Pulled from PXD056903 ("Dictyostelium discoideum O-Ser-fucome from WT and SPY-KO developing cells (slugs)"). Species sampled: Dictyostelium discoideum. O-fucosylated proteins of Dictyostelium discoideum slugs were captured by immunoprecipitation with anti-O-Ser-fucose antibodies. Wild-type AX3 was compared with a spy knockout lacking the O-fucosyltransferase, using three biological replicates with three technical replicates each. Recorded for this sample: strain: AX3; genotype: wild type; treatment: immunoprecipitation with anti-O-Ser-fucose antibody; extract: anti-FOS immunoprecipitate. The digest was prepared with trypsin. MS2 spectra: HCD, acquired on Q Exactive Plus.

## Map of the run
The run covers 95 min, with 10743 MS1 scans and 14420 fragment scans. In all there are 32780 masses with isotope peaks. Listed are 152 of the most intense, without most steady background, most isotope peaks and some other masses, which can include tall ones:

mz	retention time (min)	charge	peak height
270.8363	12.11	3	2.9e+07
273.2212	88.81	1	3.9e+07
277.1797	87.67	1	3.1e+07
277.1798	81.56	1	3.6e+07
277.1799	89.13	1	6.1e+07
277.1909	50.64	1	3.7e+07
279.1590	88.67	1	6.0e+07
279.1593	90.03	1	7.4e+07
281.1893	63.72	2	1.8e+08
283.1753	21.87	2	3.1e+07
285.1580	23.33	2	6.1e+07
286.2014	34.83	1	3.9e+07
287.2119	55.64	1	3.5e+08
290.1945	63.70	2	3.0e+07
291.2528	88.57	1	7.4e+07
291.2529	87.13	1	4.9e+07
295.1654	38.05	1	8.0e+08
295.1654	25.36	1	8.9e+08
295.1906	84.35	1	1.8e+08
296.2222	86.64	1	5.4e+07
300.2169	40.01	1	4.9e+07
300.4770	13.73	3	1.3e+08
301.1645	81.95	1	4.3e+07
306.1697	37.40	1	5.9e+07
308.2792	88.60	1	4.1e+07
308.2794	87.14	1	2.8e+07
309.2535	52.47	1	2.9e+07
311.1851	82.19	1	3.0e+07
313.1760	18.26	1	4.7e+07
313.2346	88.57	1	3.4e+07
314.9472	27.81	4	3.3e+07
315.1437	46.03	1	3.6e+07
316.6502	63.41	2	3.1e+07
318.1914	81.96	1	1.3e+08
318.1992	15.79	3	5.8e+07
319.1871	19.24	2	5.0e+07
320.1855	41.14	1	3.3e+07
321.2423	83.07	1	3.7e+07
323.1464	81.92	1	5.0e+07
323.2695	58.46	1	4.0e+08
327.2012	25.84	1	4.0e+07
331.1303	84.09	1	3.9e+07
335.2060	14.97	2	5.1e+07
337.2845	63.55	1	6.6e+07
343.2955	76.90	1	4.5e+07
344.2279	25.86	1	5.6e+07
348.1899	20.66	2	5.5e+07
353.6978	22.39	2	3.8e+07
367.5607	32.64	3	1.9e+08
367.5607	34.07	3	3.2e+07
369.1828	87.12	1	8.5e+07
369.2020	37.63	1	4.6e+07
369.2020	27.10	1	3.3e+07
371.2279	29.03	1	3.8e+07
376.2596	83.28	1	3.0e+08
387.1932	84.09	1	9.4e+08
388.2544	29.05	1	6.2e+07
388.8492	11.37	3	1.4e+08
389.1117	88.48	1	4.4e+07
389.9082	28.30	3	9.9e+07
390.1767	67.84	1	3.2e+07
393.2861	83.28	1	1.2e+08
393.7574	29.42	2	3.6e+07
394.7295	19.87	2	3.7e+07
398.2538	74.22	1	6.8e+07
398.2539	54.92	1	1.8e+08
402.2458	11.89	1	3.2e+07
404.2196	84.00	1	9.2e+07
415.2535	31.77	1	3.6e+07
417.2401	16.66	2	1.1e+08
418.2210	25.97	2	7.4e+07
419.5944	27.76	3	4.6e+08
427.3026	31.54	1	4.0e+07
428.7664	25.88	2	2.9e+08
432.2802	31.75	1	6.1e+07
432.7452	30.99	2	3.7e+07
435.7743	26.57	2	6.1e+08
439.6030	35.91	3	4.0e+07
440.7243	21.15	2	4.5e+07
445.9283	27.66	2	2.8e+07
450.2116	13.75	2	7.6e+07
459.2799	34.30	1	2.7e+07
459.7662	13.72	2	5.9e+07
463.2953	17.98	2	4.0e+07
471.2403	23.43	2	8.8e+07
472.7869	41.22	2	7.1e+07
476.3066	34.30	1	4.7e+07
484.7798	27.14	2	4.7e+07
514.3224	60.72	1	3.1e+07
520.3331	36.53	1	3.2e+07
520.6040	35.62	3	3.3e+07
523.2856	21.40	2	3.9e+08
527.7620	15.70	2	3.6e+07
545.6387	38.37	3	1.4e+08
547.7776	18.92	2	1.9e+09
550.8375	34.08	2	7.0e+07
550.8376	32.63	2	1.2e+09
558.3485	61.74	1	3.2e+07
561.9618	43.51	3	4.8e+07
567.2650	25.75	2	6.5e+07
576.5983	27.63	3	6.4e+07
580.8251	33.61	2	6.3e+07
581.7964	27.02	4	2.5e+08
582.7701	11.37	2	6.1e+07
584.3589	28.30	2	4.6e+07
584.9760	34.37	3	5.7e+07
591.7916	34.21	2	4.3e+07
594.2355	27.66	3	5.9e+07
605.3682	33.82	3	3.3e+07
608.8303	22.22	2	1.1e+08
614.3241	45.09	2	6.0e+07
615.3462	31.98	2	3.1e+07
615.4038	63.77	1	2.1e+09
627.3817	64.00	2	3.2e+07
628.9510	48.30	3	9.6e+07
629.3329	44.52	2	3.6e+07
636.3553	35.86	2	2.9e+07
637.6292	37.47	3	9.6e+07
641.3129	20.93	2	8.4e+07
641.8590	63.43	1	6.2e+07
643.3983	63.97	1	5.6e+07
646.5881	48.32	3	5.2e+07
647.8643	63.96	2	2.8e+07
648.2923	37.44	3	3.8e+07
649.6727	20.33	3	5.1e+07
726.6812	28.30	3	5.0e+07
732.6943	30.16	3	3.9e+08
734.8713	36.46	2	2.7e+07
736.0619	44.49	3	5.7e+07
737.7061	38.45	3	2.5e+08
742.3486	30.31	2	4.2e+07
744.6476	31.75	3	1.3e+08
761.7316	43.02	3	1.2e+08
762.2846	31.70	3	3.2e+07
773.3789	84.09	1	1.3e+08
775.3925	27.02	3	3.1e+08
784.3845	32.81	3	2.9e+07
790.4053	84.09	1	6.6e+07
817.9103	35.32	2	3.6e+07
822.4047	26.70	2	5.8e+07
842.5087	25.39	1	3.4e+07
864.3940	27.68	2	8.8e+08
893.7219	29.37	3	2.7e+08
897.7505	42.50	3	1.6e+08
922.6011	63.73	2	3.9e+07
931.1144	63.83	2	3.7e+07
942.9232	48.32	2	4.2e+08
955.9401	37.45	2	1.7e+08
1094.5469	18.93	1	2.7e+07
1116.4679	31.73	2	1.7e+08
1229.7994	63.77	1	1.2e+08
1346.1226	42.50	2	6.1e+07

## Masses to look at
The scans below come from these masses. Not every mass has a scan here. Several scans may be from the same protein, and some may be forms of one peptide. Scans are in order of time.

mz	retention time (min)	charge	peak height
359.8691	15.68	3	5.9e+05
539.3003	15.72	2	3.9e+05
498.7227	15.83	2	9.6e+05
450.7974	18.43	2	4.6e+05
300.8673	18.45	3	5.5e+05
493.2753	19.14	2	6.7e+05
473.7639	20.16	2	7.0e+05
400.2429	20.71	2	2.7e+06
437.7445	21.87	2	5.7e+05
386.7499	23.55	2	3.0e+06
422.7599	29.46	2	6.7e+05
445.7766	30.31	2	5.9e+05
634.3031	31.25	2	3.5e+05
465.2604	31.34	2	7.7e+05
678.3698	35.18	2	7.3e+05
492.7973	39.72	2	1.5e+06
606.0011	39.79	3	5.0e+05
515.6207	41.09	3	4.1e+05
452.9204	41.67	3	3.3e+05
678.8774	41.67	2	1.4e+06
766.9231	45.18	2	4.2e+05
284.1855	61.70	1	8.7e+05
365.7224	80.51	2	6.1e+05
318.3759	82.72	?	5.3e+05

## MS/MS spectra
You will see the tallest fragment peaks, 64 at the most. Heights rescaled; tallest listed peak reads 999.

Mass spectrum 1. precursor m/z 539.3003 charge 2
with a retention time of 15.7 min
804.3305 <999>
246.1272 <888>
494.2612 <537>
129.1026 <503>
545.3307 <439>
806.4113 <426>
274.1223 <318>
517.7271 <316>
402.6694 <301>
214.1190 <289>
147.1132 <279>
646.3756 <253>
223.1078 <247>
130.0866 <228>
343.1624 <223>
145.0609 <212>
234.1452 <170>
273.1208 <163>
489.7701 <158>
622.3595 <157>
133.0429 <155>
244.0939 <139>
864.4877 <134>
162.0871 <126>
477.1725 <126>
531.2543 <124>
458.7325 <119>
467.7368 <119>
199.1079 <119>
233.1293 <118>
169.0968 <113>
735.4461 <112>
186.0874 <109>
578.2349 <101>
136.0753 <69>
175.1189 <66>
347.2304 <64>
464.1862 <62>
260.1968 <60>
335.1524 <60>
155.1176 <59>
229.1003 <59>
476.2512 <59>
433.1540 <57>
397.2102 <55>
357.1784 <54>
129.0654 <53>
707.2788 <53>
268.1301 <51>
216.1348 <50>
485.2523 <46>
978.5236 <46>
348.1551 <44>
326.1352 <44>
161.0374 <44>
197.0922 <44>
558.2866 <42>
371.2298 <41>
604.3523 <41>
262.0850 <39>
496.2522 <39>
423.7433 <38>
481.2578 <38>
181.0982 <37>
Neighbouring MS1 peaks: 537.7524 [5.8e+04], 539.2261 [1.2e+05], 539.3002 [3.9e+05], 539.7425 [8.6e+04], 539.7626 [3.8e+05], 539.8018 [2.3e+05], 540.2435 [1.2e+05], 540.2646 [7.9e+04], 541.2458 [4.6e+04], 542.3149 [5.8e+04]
Interpreted peaks:
y1+: 147.1132
y2+: 234.1452
y3+: 397.2102
y4+: 494.2612
y5+: 622.3595
y6+: 735.4461
y7+: 864.4877
y8+: 978.5236
y8++: 489.7701
b2+: 214.1190
b3+: 343.1624
y1-H2O+: 129.1026
y1-NH3+: 130.0866
y2-H2O+: 216.1348
y4-H2O+: 476.2512
y5-H2O+: 604.3523
y7-H2O++: 423.7433
y8-NH3++: 481.2578
b2-NH3+: 197.0922
b3-NH3+: 326.1352
int(PYS): 348.1551
int(NEI): 357.1784
int(EIK): 371.2298
imm Y: 136.0753
Peptide call: VNEIKPYSK
Estimated confidence: confident, 99%

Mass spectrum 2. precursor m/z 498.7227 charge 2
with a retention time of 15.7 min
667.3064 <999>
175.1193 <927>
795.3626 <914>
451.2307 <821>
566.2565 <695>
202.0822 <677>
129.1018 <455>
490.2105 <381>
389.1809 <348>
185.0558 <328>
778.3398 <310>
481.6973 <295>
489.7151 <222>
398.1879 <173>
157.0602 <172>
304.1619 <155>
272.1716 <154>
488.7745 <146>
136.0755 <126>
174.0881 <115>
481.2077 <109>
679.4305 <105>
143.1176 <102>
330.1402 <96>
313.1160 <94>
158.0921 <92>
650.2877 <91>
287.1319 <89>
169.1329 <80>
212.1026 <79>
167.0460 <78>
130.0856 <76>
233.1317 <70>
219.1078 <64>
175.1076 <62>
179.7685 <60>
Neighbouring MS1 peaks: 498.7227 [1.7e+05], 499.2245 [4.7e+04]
Interpreted peaks:
y1+: 175.1193
y2+: 304.1619
y3+: 451.2307
y4+: 566.2565
y5+: 667.3064
y6+: 795.3626
y6++: 398.1879
b2+: 202.0822
b3+: 330.1402
y1-NH3+: 158.0921
y2-NH3+: 287.1319
y6-NH3+: 778.3398
y6-H2O++: 389.1809
b2-NH3+: 185.0558
b3-NH3+: 313.1160
a2+: 174.0881
precursor-H2O++: 489.7151
precursor-NH3++: 490.2105
Peptide call: SNQTDFER
Estimated confidence: confident, 99%

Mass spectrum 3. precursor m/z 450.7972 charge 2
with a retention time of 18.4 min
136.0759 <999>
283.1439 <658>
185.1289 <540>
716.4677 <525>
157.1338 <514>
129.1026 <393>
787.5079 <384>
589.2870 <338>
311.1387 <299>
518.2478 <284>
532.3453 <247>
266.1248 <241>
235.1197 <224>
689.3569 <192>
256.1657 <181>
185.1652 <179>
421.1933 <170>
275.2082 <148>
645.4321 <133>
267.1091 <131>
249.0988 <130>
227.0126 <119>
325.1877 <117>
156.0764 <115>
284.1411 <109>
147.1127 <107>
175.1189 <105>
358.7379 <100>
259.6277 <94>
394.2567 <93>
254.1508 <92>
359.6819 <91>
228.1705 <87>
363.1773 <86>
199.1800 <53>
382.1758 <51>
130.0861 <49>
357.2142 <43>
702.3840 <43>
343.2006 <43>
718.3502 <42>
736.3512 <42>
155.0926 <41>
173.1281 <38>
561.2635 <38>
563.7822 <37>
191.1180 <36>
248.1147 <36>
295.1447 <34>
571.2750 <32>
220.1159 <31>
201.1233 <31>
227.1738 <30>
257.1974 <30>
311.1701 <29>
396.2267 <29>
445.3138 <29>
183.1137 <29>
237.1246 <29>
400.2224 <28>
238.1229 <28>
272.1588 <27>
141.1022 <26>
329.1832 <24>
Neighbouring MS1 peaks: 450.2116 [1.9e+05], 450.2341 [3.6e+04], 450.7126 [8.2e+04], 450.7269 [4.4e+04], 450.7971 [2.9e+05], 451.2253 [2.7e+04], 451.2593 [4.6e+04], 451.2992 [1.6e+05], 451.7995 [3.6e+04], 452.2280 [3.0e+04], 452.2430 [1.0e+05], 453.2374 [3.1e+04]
Interpreted peaks:
y1+: 147.1127
y2+: 275.2082
y4+: 445.3138
y5+: 532.3453
y6+: 645.4321
y7+: 716.4677
y7++: 358.7379
y8+: 787.5079
y8++: 394.2567
b2+: 185.1289
b3+: 256.1657
y1-H2O+: 129.1026
y1-NH3+: 130.0861
y2-H2O+: 257.1974
a2+: 157.1338
a3+: 228.1705
int(ALS-H2O): 254.1508
int(ALS): 272.1588
int(AALS): 343.2006
Peptide call: IAALSAVKK
Estimated confidence: confident, 99%

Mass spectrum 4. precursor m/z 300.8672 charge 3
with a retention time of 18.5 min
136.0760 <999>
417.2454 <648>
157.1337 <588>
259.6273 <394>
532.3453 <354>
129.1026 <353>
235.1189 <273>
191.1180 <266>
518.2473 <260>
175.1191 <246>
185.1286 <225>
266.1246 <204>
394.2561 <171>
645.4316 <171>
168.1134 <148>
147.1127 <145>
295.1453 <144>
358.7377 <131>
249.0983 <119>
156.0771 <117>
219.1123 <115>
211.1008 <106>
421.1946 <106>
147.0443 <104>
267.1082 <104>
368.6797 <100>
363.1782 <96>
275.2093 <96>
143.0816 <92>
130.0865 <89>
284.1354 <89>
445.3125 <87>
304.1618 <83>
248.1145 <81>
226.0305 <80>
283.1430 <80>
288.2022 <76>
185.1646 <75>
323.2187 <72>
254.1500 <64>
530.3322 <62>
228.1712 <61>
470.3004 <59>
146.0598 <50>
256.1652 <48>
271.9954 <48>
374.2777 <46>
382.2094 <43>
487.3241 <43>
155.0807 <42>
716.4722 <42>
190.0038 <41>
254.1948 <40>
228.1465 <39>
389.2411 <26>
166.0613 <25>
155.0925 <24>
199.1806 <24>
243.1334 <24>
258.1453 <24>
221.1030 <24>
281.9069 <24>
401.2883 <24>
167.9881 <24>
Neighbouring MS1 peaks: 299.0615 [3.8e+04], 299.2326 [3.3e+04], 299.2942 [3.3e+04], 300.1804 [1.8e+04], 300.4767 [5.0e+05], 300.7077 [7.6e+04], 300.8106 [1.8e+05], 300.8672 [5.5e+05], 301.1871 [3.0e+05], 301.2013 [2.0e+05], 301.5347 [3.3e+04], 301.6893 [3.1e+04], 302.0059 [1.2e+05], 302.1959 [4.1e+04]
The same neutral mass as scan 3, in a different charge state and at about the same time. Recurring here: scan 3's y1+, y2+, y4+, y5+, y6+, y7+, y7++ and y8++.
Interpreted peaks:
y1+: 147.1127
y2+: 275.2093
y3+: 374.2777
y4+: 445.3125
y5+: 532.3453
y6+: 645.4316
y6++: 323.2187
y7+: 716.4722
y7++: 358.7377
y8++: 394.2561
b2+: 185.1286
b3+: 256.1652
y1-H2O+: 129.1026
y1-NH3+: 130.0865
a2+: 157.1337
a3+: 228.1712
int(SAV): 258.1453
Peptide call: IAALSAVKK
Estimated confidence: confident, 99%

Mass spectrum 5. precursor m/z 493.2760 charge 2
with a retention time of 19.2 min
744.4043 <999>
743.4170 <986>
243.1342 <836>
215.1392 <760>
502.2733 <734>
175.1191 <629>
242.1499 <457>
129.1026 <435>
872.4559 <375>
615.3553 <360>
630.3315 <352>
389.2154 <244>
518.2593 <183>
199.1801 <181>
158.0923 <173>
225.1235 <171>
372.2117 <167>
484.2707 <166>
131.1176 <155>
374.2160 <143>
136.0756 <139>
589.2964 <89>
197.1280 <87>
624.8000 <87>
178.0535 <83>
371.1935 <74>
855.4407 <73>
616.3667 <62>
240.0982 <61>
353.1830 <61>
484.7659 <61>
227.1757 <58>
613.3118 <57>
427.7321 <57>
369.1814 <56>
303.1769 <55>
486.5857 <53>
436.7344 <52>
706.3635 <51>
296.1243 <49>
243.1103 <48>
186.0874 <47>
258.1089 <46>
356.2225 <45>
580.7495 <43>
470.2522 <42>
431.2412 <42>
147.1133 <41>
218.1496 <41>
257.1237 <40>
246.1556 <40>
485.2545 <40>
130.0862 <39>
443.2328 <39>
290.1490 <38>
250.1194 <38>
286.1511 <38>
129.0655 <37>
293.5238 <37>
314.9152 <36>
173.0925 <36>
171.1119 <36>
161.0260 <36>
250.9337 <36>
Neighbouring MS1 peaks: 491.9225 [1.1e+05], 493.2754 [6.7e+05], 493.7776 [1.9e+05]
Interpreted peaks:
y1+: 175.1191
y2+: 303.1769
y3+: 374.2160
y4+: 502.2733
y5+: 630.3315
y6+: 743.4170
y6++: 372.2117
y7+: 872.4559
y7++: 436.7344
b2+: 243.1342
b3+: 356.2225
b4+: 484.2707
y1-NH3+: 158.0923
y2-NH3+: 286.1511
y5-NH3+: 613.3118
y7-NH3+: 855.4407
y7-H2O++: 427.7321
b2-H2O+: 225.1235
a2+: 215.1392
precursor-NH3++: 484.7659
int(LQ): 242.1499
int(QQ): 257.1237
int(ELQ-H2O): 353.1830
int(ELQ): 371.1935
Peptide call: IELQQAQR
Estimated confidence: confident, 99%

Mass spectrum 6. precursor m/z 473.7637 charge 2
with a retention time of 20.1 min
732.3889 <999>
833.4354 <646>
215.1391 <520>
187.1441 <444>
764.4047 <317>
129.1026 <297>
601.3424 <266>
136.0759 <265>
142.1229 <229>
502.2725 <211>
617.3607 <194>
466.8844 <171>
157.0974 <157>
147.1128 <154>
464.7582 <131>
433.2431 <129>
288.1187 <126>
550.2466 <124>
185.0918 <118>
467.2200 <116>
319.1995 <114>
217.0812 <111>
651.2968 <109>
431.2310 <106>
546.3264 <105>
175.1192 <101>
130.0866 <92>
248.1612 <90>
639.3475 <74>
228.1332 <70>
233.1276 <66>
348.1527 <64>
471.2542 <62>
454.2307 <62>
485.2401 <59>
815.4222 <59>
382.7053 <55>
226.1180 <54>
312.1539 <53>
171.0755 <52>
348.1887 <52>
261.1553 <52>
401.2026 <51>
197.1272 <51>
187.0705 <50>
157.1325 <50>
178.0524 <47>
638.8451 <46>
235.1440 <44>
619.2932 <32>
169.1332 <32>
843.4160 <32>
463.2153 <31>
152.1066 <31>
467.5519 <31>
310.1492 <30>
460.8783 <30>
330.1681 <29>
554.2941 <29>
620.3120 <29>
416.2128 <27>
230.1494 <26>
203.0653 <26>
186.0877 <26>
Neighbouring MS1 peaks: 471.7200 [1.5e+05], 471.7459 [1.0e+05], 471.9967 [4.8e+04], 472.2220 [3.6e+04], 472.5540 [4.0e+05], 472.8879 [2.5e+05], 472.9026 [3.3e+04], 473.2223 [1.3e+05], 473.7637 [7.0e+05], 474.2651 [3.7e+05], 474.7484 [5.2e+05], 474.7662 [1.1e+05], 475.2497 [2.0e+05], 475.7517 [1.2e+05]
Interpreted peaks:
y1+: 147.1128
y2+: 248.1612
y3+: 319.1995
y4+: 433.2431
y5+: 546.3264
y6+: 617.3607
y7+: 732.3889
y8+: 833.4354
b2+: 215.1391
b3+: 330.1681
b4+: 401.2026
y1-H2O+: 129.1026
y1-NH3+: 130.0866
y2-H2O+: 230.1494
y4-NH3+: 416.2128
y8-H2O+: 815.4222
b2-H2O+: 197.1272
b3-H2O+: 312.1539
a2+: 187.1441
precursor-H2O++: 464.7582
int(NA): 186.0877
int(DA): 187.0705
int(TD): 217.0812
int(LN): 228.1332
int(TDA): 288.1187
Peptide call: ITDALNATK
Estimated confidence: confident, 99%
Apparently also in the isolation window: KLDNM[Oxidation]FTSDSNK/3 at m/z 472.55, with y2+ 261.1553, y3+ 348.1887, y4+ 463.2153, b4+ 471.2542, y5+ 550.2466, y6+ 651.2968

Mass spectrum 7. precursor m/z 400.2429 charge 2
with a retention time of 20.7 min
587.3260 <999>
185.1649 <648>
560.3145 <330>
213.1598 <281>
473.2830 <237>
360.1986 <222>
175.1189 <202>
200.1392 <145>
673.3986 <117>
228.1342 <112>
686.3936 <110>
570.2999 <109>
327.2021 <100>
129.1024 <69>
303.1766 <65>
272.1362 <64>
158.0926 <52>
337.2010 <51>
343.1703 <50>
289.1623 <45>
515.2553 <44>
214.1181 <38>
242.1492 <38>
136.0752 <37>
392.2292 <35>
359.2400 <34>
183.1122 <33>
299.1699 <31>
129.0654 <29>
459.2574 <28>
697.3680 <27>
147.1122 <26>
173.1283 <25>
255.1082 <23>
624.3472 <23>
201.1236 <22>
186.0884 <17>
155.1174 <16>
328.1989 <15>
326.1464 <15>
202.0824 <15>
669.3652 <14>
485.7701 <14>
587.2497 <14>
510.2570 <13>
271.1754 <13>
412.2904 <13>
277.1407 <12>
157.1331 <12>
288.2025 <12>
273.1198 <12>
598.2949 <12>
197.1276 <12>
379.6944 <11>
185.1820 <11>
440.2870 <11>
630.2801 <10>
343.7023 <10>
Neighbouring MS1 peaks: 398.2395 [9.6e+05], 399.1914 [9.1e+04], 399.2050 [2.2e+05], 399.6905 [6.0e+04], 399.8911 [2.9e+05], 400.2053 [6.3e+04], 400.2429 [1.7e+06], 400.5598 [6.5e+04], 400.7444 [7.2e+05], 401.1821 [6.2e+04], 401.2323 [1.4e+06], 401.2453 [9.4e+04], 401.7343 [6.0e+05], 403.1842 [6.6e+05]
Interpreted peaks:
y1+: 175.1189
y2+: 289.1623
y3+: 360.1986
y4+: 473.2830
y5+: 587.3260
y6+: 686.3936
y6++: 343.7023
b2+: 213.1598
b3+: 327.2021
b4+: 440.2870
y1-NH3+: 158.0926
y2-NH3+: 272.1362
y3-NH3+: 343.1703
y5-NH3+: 570.2999
y6-NH3+: 669.3652
a2+: 185.1649
a4+: 412.2904
int(AN): 186.0884
int(NI-CO): 200.1392
int(VN): 214.1181
int(NI): 228.1342
int(NIA): 299.1699
Peptide call: LVNIANR
Estimated confidence: confident, 99%

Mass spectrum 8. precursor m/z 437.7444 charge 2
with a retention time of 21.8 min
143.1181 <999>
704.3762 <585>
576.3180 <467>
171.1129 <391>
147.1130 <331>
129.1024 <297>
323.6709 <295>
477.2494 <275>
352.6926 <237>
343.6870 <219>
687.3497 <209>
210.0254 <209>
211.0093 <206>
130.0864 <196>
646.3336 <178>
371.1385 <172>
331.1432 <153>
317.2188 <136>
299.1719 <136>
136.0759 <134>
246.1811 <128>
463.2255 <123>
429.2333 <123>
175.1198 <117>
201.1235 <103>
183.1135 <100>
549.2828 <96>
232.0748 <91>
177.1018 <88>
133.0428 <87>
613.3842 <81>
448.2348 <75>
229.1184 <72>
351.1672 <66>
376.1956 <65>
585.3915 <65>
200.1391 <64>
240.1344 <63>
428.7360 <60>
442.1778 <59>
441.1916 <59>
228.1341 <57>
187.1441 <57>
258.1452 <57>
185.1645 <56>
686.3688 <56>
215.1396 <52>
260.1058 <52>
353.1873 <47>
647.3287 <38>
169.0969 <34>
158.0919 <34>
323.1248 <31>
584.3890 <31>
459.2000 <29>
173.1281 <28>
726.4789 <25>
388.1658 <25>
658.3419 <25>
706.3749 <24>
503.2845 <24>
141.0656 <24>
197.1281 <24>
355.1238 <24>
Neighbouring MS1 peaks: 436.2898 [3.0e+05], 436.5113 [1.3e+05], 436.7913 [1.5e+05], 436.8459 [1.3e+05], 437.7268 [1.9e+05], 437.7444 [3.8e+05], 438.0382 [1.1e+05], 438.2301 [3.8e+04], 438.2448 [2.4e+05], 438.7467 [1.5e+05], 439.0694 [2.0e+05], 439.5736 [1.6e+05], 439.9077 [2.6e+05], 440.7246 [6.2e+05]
Interpreted peaks:
y1+: 147.1130
y2+: 246.1811
y3+: 317.2188
y4+: 477.2494
y5+: 576.3180
y6+: 704.3762
y6++: 352.6926
b2+: 171.1129
b3+: 299.1719
y1-H2O+: 129.1024
y1-NH3+: 130.0864
y6-NH3+: 687.3497
a2+: 143.1181
precursor-H2O++: 428.7360
precursor-NH3++: 429.2333
int(QV-CO): 200.1391
int(QV): 228.1341
int(C[Carbamidomethyl]A): 232.0748
int(VC[Carbamidomethyl]): 260.1058
int(VC[Carbamidomethyl]A): 331.1432
int(QVC[Carbamidomethyl]): 388.1658
int(QVC[Carbamidomethyl]A): 459.2000
imm C(cam): 133.0428
Peptide call: GLQVC[Carbamidomethyl]AVK
Estimated confidence: confident, 99%

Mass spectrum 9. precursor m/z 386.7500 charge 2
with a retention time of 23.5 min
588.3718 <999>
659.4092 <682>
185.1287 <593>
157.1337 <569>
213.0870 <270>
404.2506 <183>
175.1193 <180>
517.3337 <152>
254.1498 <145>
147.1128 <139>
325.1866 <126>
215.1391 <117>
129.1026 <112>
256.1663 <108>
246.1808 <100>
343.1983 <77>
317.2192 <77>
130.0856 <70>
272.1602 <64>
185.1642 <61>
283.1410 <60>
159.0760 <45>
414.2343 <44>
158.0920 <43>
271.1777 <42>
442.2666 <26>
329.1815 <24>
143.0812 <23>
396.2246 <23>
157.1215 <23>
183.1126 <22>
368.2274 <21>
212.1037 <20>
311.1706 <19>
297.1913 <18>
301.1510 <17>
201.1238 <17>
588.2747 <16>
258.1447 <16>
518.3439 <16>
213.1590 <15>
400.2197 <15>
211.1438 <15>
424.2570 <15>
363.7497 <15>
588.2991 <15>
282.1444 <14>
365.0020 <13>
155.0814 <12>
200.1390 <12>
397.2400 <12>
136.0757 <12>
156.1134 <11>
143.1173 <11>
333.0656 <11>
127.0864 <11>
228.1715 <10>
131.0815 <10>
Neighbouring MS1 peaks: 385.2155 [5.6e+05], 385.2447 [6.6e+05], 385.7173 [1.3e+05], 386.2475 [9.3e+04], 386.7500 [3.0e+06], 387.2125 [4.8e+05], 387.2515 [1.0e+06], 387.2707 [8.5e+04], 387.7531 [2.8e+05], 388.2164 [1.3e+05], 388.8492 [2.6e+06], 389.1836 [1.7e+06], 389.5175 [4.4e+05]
Compared with scan 4, the neutral mass is about 128.09 Da lighter. Recurring here: that scan's b2+, b3+ and y1+. Moved by the same mass: that scan's y3+ to 246.1808 (y2+ here), y4+ to 317.2192 (y3+ here), y5+ to 404.2506 (y4+ here), y6+ to 517.3337 (y5+ here), y7+ to 588.3718 (y6+ here).
Interpreted peaks:
y1+: 147.1128
y2+: 246.1808
y3+: 317.2192
y4+: 404.2506
y5+: 517.3337
y6+: 588.3718
y7+: 659.4092
b2+: 185.1287
b3+: 256.1663
y1-H2O+: 129.1026
y1-NH3+: 130.0856
a2+: 157.1337
a3+: 228.1715
int(SA-CO): 131.0815
int(AA): 143.0812
int(SA): 159.0760
int(LS-H2O): 183.1126
int(LS): 201.1238
int(ALS-H2O): 254.1498
int(SAV): 258.1447
int(ALS): 272.1602
int(AALS): 343.1983
Peptide call: IAALSAVK
Estimated confidence: confident, 99%

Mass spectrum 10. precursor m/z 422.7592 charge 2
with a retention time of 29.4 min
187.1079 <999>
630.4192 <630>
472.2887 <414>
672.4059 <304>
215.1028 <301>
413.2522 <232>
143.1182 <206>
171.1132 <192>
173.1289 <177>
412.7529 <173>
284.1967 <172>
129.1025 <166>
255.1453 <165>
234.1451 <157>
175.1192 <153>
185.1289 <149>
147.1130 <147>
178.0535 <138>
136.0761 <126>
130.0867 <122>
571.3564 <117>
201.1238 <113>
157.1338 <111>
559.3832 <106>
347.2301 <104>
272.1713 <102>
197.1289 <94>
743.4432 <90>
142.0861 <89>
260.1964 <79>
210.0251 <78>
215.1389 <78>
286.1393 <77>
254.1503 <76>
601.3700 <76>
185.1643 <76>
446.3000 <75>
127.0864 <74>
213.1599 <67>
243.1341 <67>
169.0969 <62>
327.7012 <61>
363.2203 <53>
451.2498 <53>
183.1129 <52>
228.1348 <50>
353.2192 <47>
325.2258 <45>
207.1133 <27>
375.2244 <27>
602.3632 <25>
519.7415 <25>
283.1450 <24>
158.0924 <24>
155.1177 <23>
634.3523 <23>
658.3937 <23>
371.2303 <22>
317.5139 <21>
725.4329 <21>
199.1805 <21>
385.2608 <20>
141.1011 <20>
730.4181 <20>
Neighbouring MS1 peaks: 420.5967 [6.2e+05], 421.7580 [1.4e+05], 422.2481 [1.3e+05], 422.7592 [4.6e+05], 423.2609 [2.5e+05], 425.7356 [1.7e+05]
Interpreted peaks:
y1+: 147.1130
y2+: 234.1451
y3+: 347.2301
y4+: 446.3000
y5+: 559.3832
y6+: 630.4192
b2+: 215.1028
b3+: 286.1393
y1-H2O+: 129.1025
y1-NH3+: 130.0867
y4-NH3++: 215.1389
a2+: 187.1079
int(VAL): 284.1967
Peptide call: DVALVISK
Estimated confidence: confident, 99%

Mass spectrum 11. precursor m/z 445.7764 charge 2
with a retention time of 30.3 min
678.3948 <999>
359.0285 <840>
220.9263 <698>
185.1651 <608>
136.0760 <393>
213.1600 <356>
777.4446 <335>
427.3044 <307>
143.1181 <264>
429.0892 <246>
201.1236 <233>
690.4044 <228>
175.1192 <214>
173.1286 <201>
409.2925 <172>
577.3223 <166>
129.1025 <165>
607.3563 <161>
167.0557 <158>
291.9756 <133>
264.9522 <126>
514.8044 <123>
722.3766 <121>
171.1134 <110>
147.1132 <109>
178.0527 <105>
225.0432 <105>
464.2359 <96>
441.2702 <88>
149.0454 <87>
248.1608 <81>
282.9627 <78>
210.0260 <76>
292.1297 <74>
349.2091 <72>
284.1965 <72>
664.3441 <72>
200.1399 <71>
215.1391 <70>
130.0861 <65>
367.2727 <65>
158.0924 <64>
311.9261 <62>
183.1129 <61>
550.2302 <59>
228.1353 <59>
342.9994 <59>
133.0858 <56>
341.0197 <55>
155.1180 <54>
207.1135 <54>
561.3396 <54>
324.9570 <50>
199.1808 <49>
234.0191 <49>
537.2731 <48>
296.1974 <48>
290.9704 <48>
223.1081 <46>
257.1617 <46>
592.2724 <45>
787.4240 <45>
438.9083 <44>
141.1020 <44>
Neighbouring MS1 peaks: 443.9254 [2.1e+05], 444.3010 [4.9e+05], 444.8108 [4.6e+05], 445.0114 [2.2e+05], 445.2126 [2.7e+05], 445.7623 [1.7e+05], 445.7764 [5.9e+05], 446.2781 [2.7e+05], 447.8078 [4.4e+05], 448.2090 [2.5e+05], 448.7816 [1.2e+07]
Interpreted peaks: nothing assigned
Peptide call: none found

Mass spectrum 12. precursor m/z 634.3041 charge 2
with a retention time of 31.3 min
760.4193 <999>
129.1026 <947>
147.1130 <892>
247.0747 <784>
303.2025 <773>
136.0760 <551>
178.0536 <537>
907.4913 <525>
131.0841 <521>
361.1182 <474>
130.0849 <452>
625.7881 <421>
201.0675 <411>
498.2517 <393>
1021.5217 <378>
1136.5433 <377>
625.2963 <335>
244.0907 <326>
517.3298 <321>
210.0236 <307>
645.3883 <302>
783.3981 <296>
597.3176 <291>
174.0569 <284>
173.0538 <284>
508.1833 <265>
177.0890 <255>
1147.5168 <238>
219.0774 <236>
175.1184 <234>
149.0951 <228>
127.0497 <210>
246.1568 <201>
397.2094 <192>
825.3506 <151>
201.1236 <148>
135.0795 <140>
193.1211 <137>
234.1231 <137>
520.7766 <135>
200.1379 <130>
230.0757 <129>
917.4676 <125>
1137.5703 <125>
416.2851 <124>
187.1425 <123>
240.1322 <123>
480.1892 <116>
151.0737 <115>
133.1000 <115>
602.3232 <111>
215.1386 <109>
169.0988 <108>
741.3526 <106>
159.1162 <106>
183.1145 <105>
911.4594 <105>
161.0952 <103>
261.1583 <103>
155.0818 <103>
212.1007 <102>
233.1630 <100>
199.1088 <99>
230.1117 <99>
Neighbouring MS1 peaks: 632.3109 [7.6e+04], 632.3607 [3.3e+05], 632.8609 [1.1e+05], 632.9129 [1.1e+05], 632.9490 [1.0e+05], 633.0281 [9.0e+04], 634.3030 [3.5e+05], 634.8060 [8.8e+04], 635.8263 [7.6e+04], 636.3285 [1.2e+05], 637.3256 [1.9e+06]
Interpreted peaks:
y1+: 147.1130
y3+: 303.2025
y4+: 416.2851
y5+: 517.3298
y6+: 645.3883
y7+: 760.4193
y8+: 907.4913
y9+: 1021.5217
y10+: 1136.5433
b2+: 247.0747
b3+: 361.1182
b4+: 508.1833
y1-H2O+: 129.1026
y1-NH3+: 130.0849
a2+: 219.0774
a4+: 480.1892
precursor-H2O++: 625.2963
precursor-NH3++: 625.7881
int(TI-CO): 187.1425
int(QT-H2O): 212.1007
int(TI): 215.1386
int(DN): 230.0757
int(QT): 230.1117
Peptide call: MDNFDQTIGVK
Estimated confidence: confident, 99%
Apparently also in the isolation window: GDADQWVTSYK/2 at m/z 635.29, with b2+ 173.0538, b3+ 244.0907, y3+ 397.2094, y4+ 498.2517, y6+ 783.3981, y7+ 911.4594

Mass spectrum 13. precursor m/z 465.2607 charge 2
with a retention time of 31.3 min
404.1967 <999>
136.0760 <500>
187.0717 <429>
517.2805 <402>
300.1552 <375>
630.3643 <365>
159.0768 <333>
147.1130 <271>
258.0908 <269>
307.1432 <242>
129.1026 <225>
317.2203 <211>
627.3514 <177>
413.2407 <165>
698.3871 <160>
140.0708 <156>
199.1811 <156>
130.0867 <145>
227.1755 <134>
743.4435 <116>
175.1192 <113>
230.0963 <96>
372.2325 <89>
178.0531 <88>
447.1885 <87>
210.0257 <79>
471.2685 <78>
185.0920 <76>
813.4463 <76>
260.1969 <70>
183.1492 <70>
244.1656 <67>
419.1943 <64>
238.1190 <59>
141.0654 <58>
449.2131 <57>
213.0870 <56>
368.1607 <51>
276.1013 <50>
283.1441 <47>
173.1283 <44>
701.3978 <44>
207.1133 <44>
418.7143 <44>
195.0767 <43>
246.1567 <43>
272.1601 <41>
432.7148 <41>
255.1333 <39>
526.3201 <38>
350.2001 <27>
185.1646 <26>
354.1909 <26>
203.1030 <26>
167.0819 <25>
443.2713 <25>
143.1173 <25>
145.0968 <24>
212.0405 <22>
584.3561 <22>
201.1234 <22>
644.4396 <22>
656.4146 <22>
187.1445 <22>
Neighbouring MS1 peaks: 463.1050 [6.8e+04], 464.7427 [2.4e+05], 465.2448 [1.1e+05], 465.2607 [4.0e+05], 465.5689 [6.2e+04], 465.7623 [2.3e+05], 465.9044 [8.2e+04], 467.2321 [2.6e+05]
Interpreted peaks:
y1+: 147.1130
y2+: 307.1432
y3+: 404.1967
y4+: 517.2805
y5+: 630.3643
y6+: 743.4435
y6++: 372.2325
b2+: 187.0717
b3+: 300.1552
b4+: 413.2407
b5+: 526.3201
y1-H2O+: 129.1026
y1-NH3+: 130.0867
a2+: 159.0768
a3+: 272.1601
int(LL-CO): 199.1811
int(LL): 227.1755
int(PC[Carbamidomethyl]-CO): 230.0963
int(PC[Carbamidomethyl]): 258.0908
Peptide call: DALLIPC[Carbamidomethyl]K
Estimated confidence: confident, 99%

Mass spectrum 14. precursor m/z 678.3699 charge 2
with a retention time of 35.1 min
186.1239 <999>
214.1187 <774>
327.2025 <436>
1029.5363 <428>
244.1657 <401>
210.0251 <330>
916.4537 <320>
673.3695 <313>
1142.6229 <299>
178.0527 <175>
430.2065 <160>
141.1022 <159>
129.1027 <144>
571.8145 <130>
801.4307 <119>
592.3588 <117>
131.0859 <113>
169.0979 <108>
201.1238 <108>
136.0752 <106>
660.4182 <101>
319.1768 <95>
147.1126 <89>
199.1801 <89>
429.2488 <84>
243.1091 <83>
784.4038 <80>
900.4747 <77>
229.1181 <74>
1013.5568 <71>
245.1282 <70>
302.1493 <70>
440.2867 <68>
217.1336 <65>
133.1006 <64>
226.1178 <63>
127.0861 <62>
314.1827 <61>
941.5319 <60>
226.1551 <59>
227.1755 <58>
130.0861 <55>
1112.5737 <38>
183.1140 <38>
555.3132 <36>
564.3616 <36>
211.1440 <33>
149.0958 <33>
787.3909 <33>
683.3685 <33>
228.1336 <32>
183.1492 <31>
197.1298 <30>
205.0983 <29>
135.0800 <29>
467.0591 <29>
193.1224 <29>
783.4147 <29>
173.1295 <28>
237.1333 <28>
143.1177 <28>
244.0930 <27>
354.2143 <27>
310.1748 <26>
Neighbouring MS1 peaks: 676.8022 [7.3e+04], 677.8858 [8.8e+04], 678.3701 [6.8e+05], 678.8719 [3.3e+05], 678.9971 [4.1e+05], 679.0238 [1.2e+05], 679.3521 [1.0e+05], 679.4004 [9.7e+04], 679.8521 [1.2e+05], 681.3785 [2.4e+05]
Interpreted peaks:
y1+: 147.1126
y2+: 244.1657
y4+: 429.2488
y6+: 673.3695
y7+: 801.4307
y8+: 916.4537
y9+: 1029.5363
y10+: 1142.6229
y10++: 571.8145
b2+: 214.1187
b3+: 327.2025
b4+: 440.2867
b5+: 555.3132
b6+: 683.3685
b10+: 1112.5737
y1-H2O+: 129.1027
y1-NH3+: 130.0861
y2-H2O+: 226.1551
y3-H2O+: 354.2143
y7-NH3+: 784.4038
b3-NH3+: 310.1748
a2+: 186.1239
int(IL-CO): 199.1801
int(LD-CO): 201.1238
int(FG): 205.0983
int(PF-CO): 217.1336
int(QP): 226.1178
int(IL): 227.1755
int(LD): 229.1181
int(DQ): 244.0930
int(PF): 245.1282
int(PFG): 302.1493
int(QPFG): 430.2065
Peptide call: NVILDQPFGQPK
Estimated confidence: confident, 99%

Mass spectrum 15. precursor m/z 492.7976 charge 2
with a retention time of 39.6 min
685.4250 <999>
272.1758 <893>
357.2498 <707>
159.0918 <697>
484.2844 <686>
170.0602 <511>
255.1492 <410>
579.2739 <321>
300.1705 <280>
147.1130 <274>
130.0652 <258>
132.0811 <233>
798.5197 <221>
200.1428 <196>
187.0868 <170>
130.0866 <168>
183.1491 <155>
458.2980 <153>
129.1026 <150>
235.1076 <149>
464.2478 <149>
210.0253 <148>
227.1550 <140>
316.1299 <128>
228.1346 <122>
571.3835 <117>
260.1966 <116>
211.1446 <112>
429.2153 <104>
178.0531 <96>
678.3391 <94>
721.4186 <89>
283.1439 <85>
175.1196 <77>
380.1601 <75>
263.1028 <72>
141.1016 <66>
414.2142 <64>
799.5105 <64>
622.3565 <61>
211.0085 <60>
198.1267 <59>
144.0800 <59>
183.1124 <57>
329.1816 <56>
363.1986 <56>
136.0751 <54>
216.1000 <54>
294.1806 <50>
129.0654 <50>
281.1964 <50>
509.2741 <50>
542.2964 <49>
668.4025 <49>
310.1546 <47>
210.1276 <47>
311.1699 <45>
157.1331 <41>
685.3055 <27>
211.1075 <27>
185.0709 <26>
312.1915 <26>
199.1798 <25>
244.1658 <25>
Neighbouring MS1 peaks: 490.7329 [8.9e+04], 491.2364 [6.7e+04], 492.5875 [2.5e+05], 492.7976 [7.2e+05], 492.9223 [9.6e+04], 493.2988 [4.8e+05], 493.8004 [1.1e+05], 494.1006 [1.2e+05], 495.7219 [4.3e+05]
Interpreted peaks:
y1+: 147.1130
y2+: 260.1966
y3+: 357.2498
y4+: 458.2980
y5+: 571.3835
y6+: 685.4250
b2+: 300.1705
b3+: 414.2142
y1-H2O+: 129.1026
y1-NH3+: 130.0866
y6-NH3+: 668.4025
a2+: 272.1758
precursor-NH3++: 484.2844
int(PL-CO): 183.1491
int(PL): 211.1446
int(IN): 228.1346
int(LTP-H2O): 294.1806
int(NLT-H2O): 311.1699
int(LTP): 312.1915
int(NLT): 329.1816
imm W: 159.0918
Peptide call: WINLTPLK
Estimated confidence: confident, 99%

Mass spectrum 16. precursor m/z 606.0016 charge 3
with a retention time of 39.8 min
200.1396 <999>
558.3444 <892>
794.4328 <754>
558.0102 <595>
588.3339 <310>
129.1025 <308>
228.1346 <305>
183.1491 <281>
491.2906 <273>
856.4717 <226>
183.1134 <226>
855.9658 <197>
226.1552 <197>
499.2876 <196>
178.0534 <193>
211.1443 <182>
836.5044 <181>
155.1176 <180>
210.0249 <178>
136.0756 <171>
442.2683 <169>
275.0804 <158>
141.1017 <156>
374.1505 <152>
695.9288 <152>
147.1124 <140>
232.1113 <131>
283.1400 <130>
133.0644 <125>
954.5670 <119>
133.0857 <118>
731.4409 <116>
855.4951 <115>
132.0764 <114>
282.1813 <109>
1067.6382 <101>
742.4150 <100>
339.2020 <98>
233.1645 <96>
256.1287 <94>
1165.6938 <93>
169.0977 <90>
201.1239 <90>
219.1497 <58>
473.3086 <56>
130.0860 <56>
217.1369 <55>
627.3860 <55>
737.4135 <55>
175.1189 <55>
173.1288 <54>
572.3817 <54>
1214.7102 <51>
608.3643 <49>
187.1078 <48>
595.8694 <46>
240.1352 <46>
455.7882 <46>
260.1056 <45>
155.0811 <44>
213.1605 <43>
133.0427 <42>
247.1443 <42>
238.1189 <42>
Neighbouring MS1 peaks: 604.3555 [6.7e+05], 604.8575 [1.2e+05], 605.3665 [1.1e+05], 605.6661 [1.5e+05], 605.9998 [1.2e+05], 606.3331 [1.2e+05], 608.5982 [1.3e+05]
Interpreted peaks:
y1+: 147.1124
y4+: 442.2683
y5+: 499.2876
y6+: 627.3860
y7+: 742.4150
y8+: 855.4951
y9+: 954.5670
y10+: 1067.6382
y11+: 1214.7102
y13++: 737.4135
y14++: 794.4328
b2+: 228.1346
y1-H2O+: 129.1025
y1-NH3+: 130.0860
a2+: 200.1396
int(NC[Carbamidomethyl]V): 374.1505
imm C(cam): 133.0427
Peptide call: NINC[Carbamidomethyl]VFIVLDKGPPTK isolated at M+1
Estimated confidence: confident, 99%

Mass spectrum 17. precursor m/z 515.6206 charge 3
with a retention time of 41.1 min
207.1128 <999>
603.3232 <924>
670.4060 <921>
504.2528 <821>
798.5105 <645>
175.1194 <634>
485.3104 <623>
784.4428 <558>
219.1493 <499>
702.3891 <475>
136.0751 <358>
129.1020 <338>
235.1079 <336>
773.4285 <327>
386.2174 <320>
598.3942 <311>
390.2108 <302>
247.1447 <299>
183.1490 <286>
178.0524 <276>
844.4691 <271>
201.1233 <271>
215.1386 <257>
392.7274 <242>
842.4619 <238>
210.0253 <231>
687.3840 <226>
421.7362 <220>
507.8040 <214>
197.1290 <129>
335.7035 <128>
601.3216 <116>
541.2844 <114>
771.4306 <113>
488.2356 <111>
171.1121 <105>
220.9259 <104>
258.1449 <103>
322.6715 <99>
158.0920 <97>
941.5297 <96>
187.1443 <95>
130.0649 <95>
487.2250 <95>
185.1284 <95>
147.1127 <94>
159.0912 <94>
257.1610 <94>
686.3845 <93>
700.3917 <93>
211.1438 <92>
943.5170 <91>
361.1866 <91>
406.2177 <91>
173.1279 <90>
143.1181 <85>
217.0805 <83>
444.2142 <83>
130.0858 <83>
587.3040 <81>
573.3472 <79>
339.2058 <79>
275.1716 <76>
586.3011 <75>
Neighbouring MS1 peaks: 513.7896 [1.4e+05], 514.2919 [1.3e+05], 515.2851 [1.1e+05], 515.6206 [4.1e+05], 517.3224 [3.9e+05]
Interpreted peaks:
y1+: 175.1194
y3+: 390.2108
y4+: 504.2528
y5+: 603.3232
y6+: 702.3891
y7+: 773.4285
y8+: 844.4691
b2+: 215.1386
b5+: 488.2356
b6+: 601.3216
b7+: 700.3917
b8+: 771.4306
b9+: 842.4619
b10+: 941.5297
y1-NH3+: 158.0920
y4-NH3+: 487.2250
y5-NH3+: 586.3011
b2-H2O+: 197.1290
a2+: 187.1443
y5-NH3+ isotope: 587.3040
Peptide call: ITDSALVAAVVNSQR isolated at M+1
Estimated confidence: confident, 99%

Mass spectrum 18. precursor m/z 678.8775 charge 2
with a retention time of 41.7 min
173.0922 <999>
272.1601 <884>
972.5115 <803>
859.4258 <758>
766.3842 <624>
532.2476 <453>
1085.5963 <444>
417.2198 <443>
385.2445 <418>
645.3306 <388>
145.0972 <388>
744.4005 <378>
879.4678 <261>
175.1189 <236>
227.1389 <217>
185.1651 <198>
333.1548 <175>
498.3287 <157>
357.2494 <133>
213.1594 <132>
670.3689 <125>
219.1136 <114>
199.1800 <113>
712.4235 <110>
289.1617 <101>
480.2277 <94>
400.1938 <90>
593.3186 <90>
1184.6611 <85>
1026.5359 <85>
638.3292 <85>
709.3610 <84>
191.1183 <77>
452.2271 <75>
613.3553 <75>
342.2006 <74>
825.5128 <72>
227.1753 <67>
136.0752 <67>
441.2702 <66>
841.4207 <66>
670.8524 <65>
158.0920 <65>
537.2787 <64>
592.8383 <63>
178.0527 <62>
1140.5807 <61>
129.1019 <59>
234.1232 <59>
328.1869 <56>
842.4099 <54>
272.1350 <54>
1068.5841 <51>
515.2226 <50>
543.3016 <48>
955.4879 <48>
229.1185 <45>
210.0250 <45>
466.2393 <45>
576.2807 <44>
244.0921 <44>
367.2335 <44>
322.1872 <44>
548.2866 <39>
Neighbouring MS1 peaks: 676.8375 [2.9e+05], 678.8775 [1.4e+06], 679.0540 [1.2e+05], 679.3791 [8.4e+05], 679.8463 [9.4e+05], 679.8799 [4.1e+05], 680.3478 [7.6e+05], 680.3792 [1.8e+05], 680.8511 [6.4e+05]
Interpreted peaks:
y1+: 175.1189
y2+: 289.1617
y3+: 417.2198
y4+: 532.2476
y5+: 645.3306
y6+: 744.4005
y7+: 859.4258
y8+: 972.5115
y9+: 1085.5963
y9++: 543.3016
y10+: 1184.6611
y10++: 592.8383
b2+: 173.0922
b3+: 272.1601
b4+: 385.2445
b5+: 498.3287
b6+: 613.3553
b7+: 712.4235
b8+: 825.5128
b10+: 1068.5841
y1-NH3+: 158.0920
y2-NH3+: 272.1350
y3-NH3+: 400.1938
y4-NH3+: 515.2226
y7-H2O+: 841.4207
y8-NH3+: 955.4879
b4-H2O+: 367.2335
a2+: 145.0972
a4+: 357.2494
precursor-NH3++: 670.3689
int(VI-CO): 185.1651
int(II-CO): 199.1800
int(VI): 213.1594
int(II): 227.1753
int(ID): 229.1185
int(DQ): 244.0921
int(IDV): 328.1869
int(IID): 342.2006
int(VIID): 441.2702
Peptide call: TAVIIDVLDQNR
Estimated confidence: confident, 99%
Apparently also in the isolation window: FANFIGATAFSGR/2 at m/z 679.85, with b2+ 219.1136, b3+ 333.1548, y4+ 466.2393, b4+ 480.2277, y5+ 537.2787, y6+ 638.3292, y7+ 709.3610, y8+ 766.3842, y9+ 879.4678, y10+ 1026.5359, y11+ 1140.5807

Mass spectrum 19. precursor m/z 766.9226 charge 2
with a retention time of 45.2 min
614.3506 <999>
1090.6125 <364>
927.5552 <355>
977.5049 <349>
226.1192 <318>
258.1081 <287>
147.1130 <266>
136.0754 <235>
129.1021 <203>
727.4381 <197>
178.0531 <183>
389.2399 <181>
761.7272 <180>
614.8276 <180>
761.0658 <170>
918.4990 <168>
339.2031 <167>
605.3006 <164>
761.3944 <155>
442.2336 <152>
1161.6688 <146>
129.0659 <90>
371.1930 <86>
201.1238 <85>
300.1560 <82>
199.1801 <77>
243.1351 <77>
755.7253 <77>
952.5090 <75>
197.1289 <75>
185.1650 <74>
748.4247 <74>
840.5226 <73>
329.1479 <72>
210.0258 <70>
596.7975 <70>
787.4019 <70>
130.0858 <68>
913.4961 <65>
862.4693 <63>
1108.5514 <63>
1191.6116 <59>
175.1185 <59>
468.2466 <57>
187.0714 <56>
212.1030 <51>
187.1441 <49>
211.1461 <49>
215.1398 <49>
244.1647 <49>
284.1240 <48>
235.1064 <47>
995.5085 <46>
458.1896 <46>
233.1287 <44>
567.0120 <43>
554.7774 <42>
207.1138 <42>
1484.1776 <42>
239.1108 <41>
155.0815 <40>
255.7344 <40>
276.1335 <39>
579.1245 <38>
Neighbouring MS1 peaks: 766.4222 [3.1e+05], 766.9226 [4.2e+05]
Interpreted peaks:
y1+: 147.1130
y3+: 389.2399
y5+: 614.3506
y6+: 727.4381
y7+: 840.5226
y8+: 927.5552
y9+: 1090.6125
y10+: 1161.6688
b2+: 129.0659
b3+: 258.1081
b4+: 371.1930
b5+: 442.2336
b6+: 605.3006
b9+: 918.4990
y1-H2O+: 129.1021
y1-NH3+: 130.0858
b8-H2O+: 787.4019
int(GE): 187.0714
int(SI): 201.1238
int(AY-CO): 207.1138
int(IP): 211.1461
int(EL-CO): 215.1398
int(PQ): 226.1192
int(AY): 235.1064
int(EL): 243.1351
int(GEL): 300.1560
int(IPQ): 339.2031
int(PQLE): 468.2466
imm Y: 136.0754
Peptide call: AGELAYSIIPQLEK isolated at M+1
Estimated confidence: confident, 99%

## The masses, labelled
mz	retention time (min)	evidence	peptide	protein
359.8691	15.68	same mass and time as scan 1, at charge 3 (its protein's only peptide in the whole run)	VNEIKPYSK	DDB_G0279223 (rests on one peptide)
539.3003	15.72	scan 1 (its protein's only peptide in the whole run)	VNEIKPYSK	DDB_G0279223 (rests on one peptide)
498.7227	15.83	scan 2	SNQTDFER	rpl14
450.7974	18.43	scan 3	IAALSAVKK	rpl14
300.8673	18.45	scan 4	IAALSAVKK	rpl14
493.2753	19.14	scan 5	IELQQAQR	AAA ATPase domain-containing protein (Q54I27)
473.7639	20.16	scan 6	ITDALNATK	hspA
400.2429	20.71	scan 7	LVNIANR	rpl14
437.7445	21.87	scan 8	GLQVC[Carbamidomethyl]AVK	hspA
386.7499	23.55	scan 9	IAALSAVK	rpl14
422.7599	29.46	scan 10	DVALVISK	AAA ATPase domain-containing protein (Q54I27)
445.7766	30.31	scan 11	unlabelled	-
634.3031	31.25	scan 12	MDNFDQTIGVK	hspA
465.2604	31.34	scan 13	DALLIPC[Carbamidomethyl]K	hspA
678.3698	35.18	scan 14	NVILDQPFGQPK	hspA
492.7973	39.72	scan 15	WINLTPLK	rpl14
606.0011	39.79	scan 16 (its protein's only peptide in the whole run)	NINC[Carbamidomethyl]VFIVLDKGPPTK isolated at M+1	DDB_G0279223 (rests on one peptide)
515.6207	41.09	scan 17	ITDSALVAAVVNSQR isolated at M+1	AAA ATPase domain-containing protein (Q54I27)
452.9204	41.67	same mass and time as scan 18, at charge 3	TAVIIDVLDQNR	rpl14
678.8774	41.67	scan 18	TAVIIDVLDQNR	rpl14
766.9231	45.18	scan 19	AGELAYSIIPQLEK isolated at M+1	AAA ATPase domain-containing protein (Q54I27)
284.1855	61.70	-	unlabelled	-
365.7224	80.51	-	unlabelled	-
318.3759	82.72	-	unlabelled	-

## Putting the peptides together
- Scans 1 and 16: 2 peptides of SOSS complex subunit B homolog (DDB_G0279223, Q54X41). These scans cover residues 6-30 of its 183 residues.
- Scans 2, 3, 4, 7, 9, 15 and 18: 6 peptides of Large ribosomal subunit protein eL14 (rpl14, Q54Z09). These scans cover residues 26-37, 56-63, 88-96, 104-111 and 132-138 of its 157 residues.
- Scans 5, 10, 17 and 19: 4 peptides of AAA ATPase domain-containing protein (DDB_G0289047, Q54I27). These scans cover residues 300-314, 419-426, 433-446 and 470-477 of its 795 residues.
- Scans 6, 8, 12, 13 and 14: 5 peptides of 60 kDa heat shock protein, mitochondrial (hspA, Q54J97). These scans cover residues 54-65, 286-293, 412-420, 447-457 and 461-468 of its 556 residues.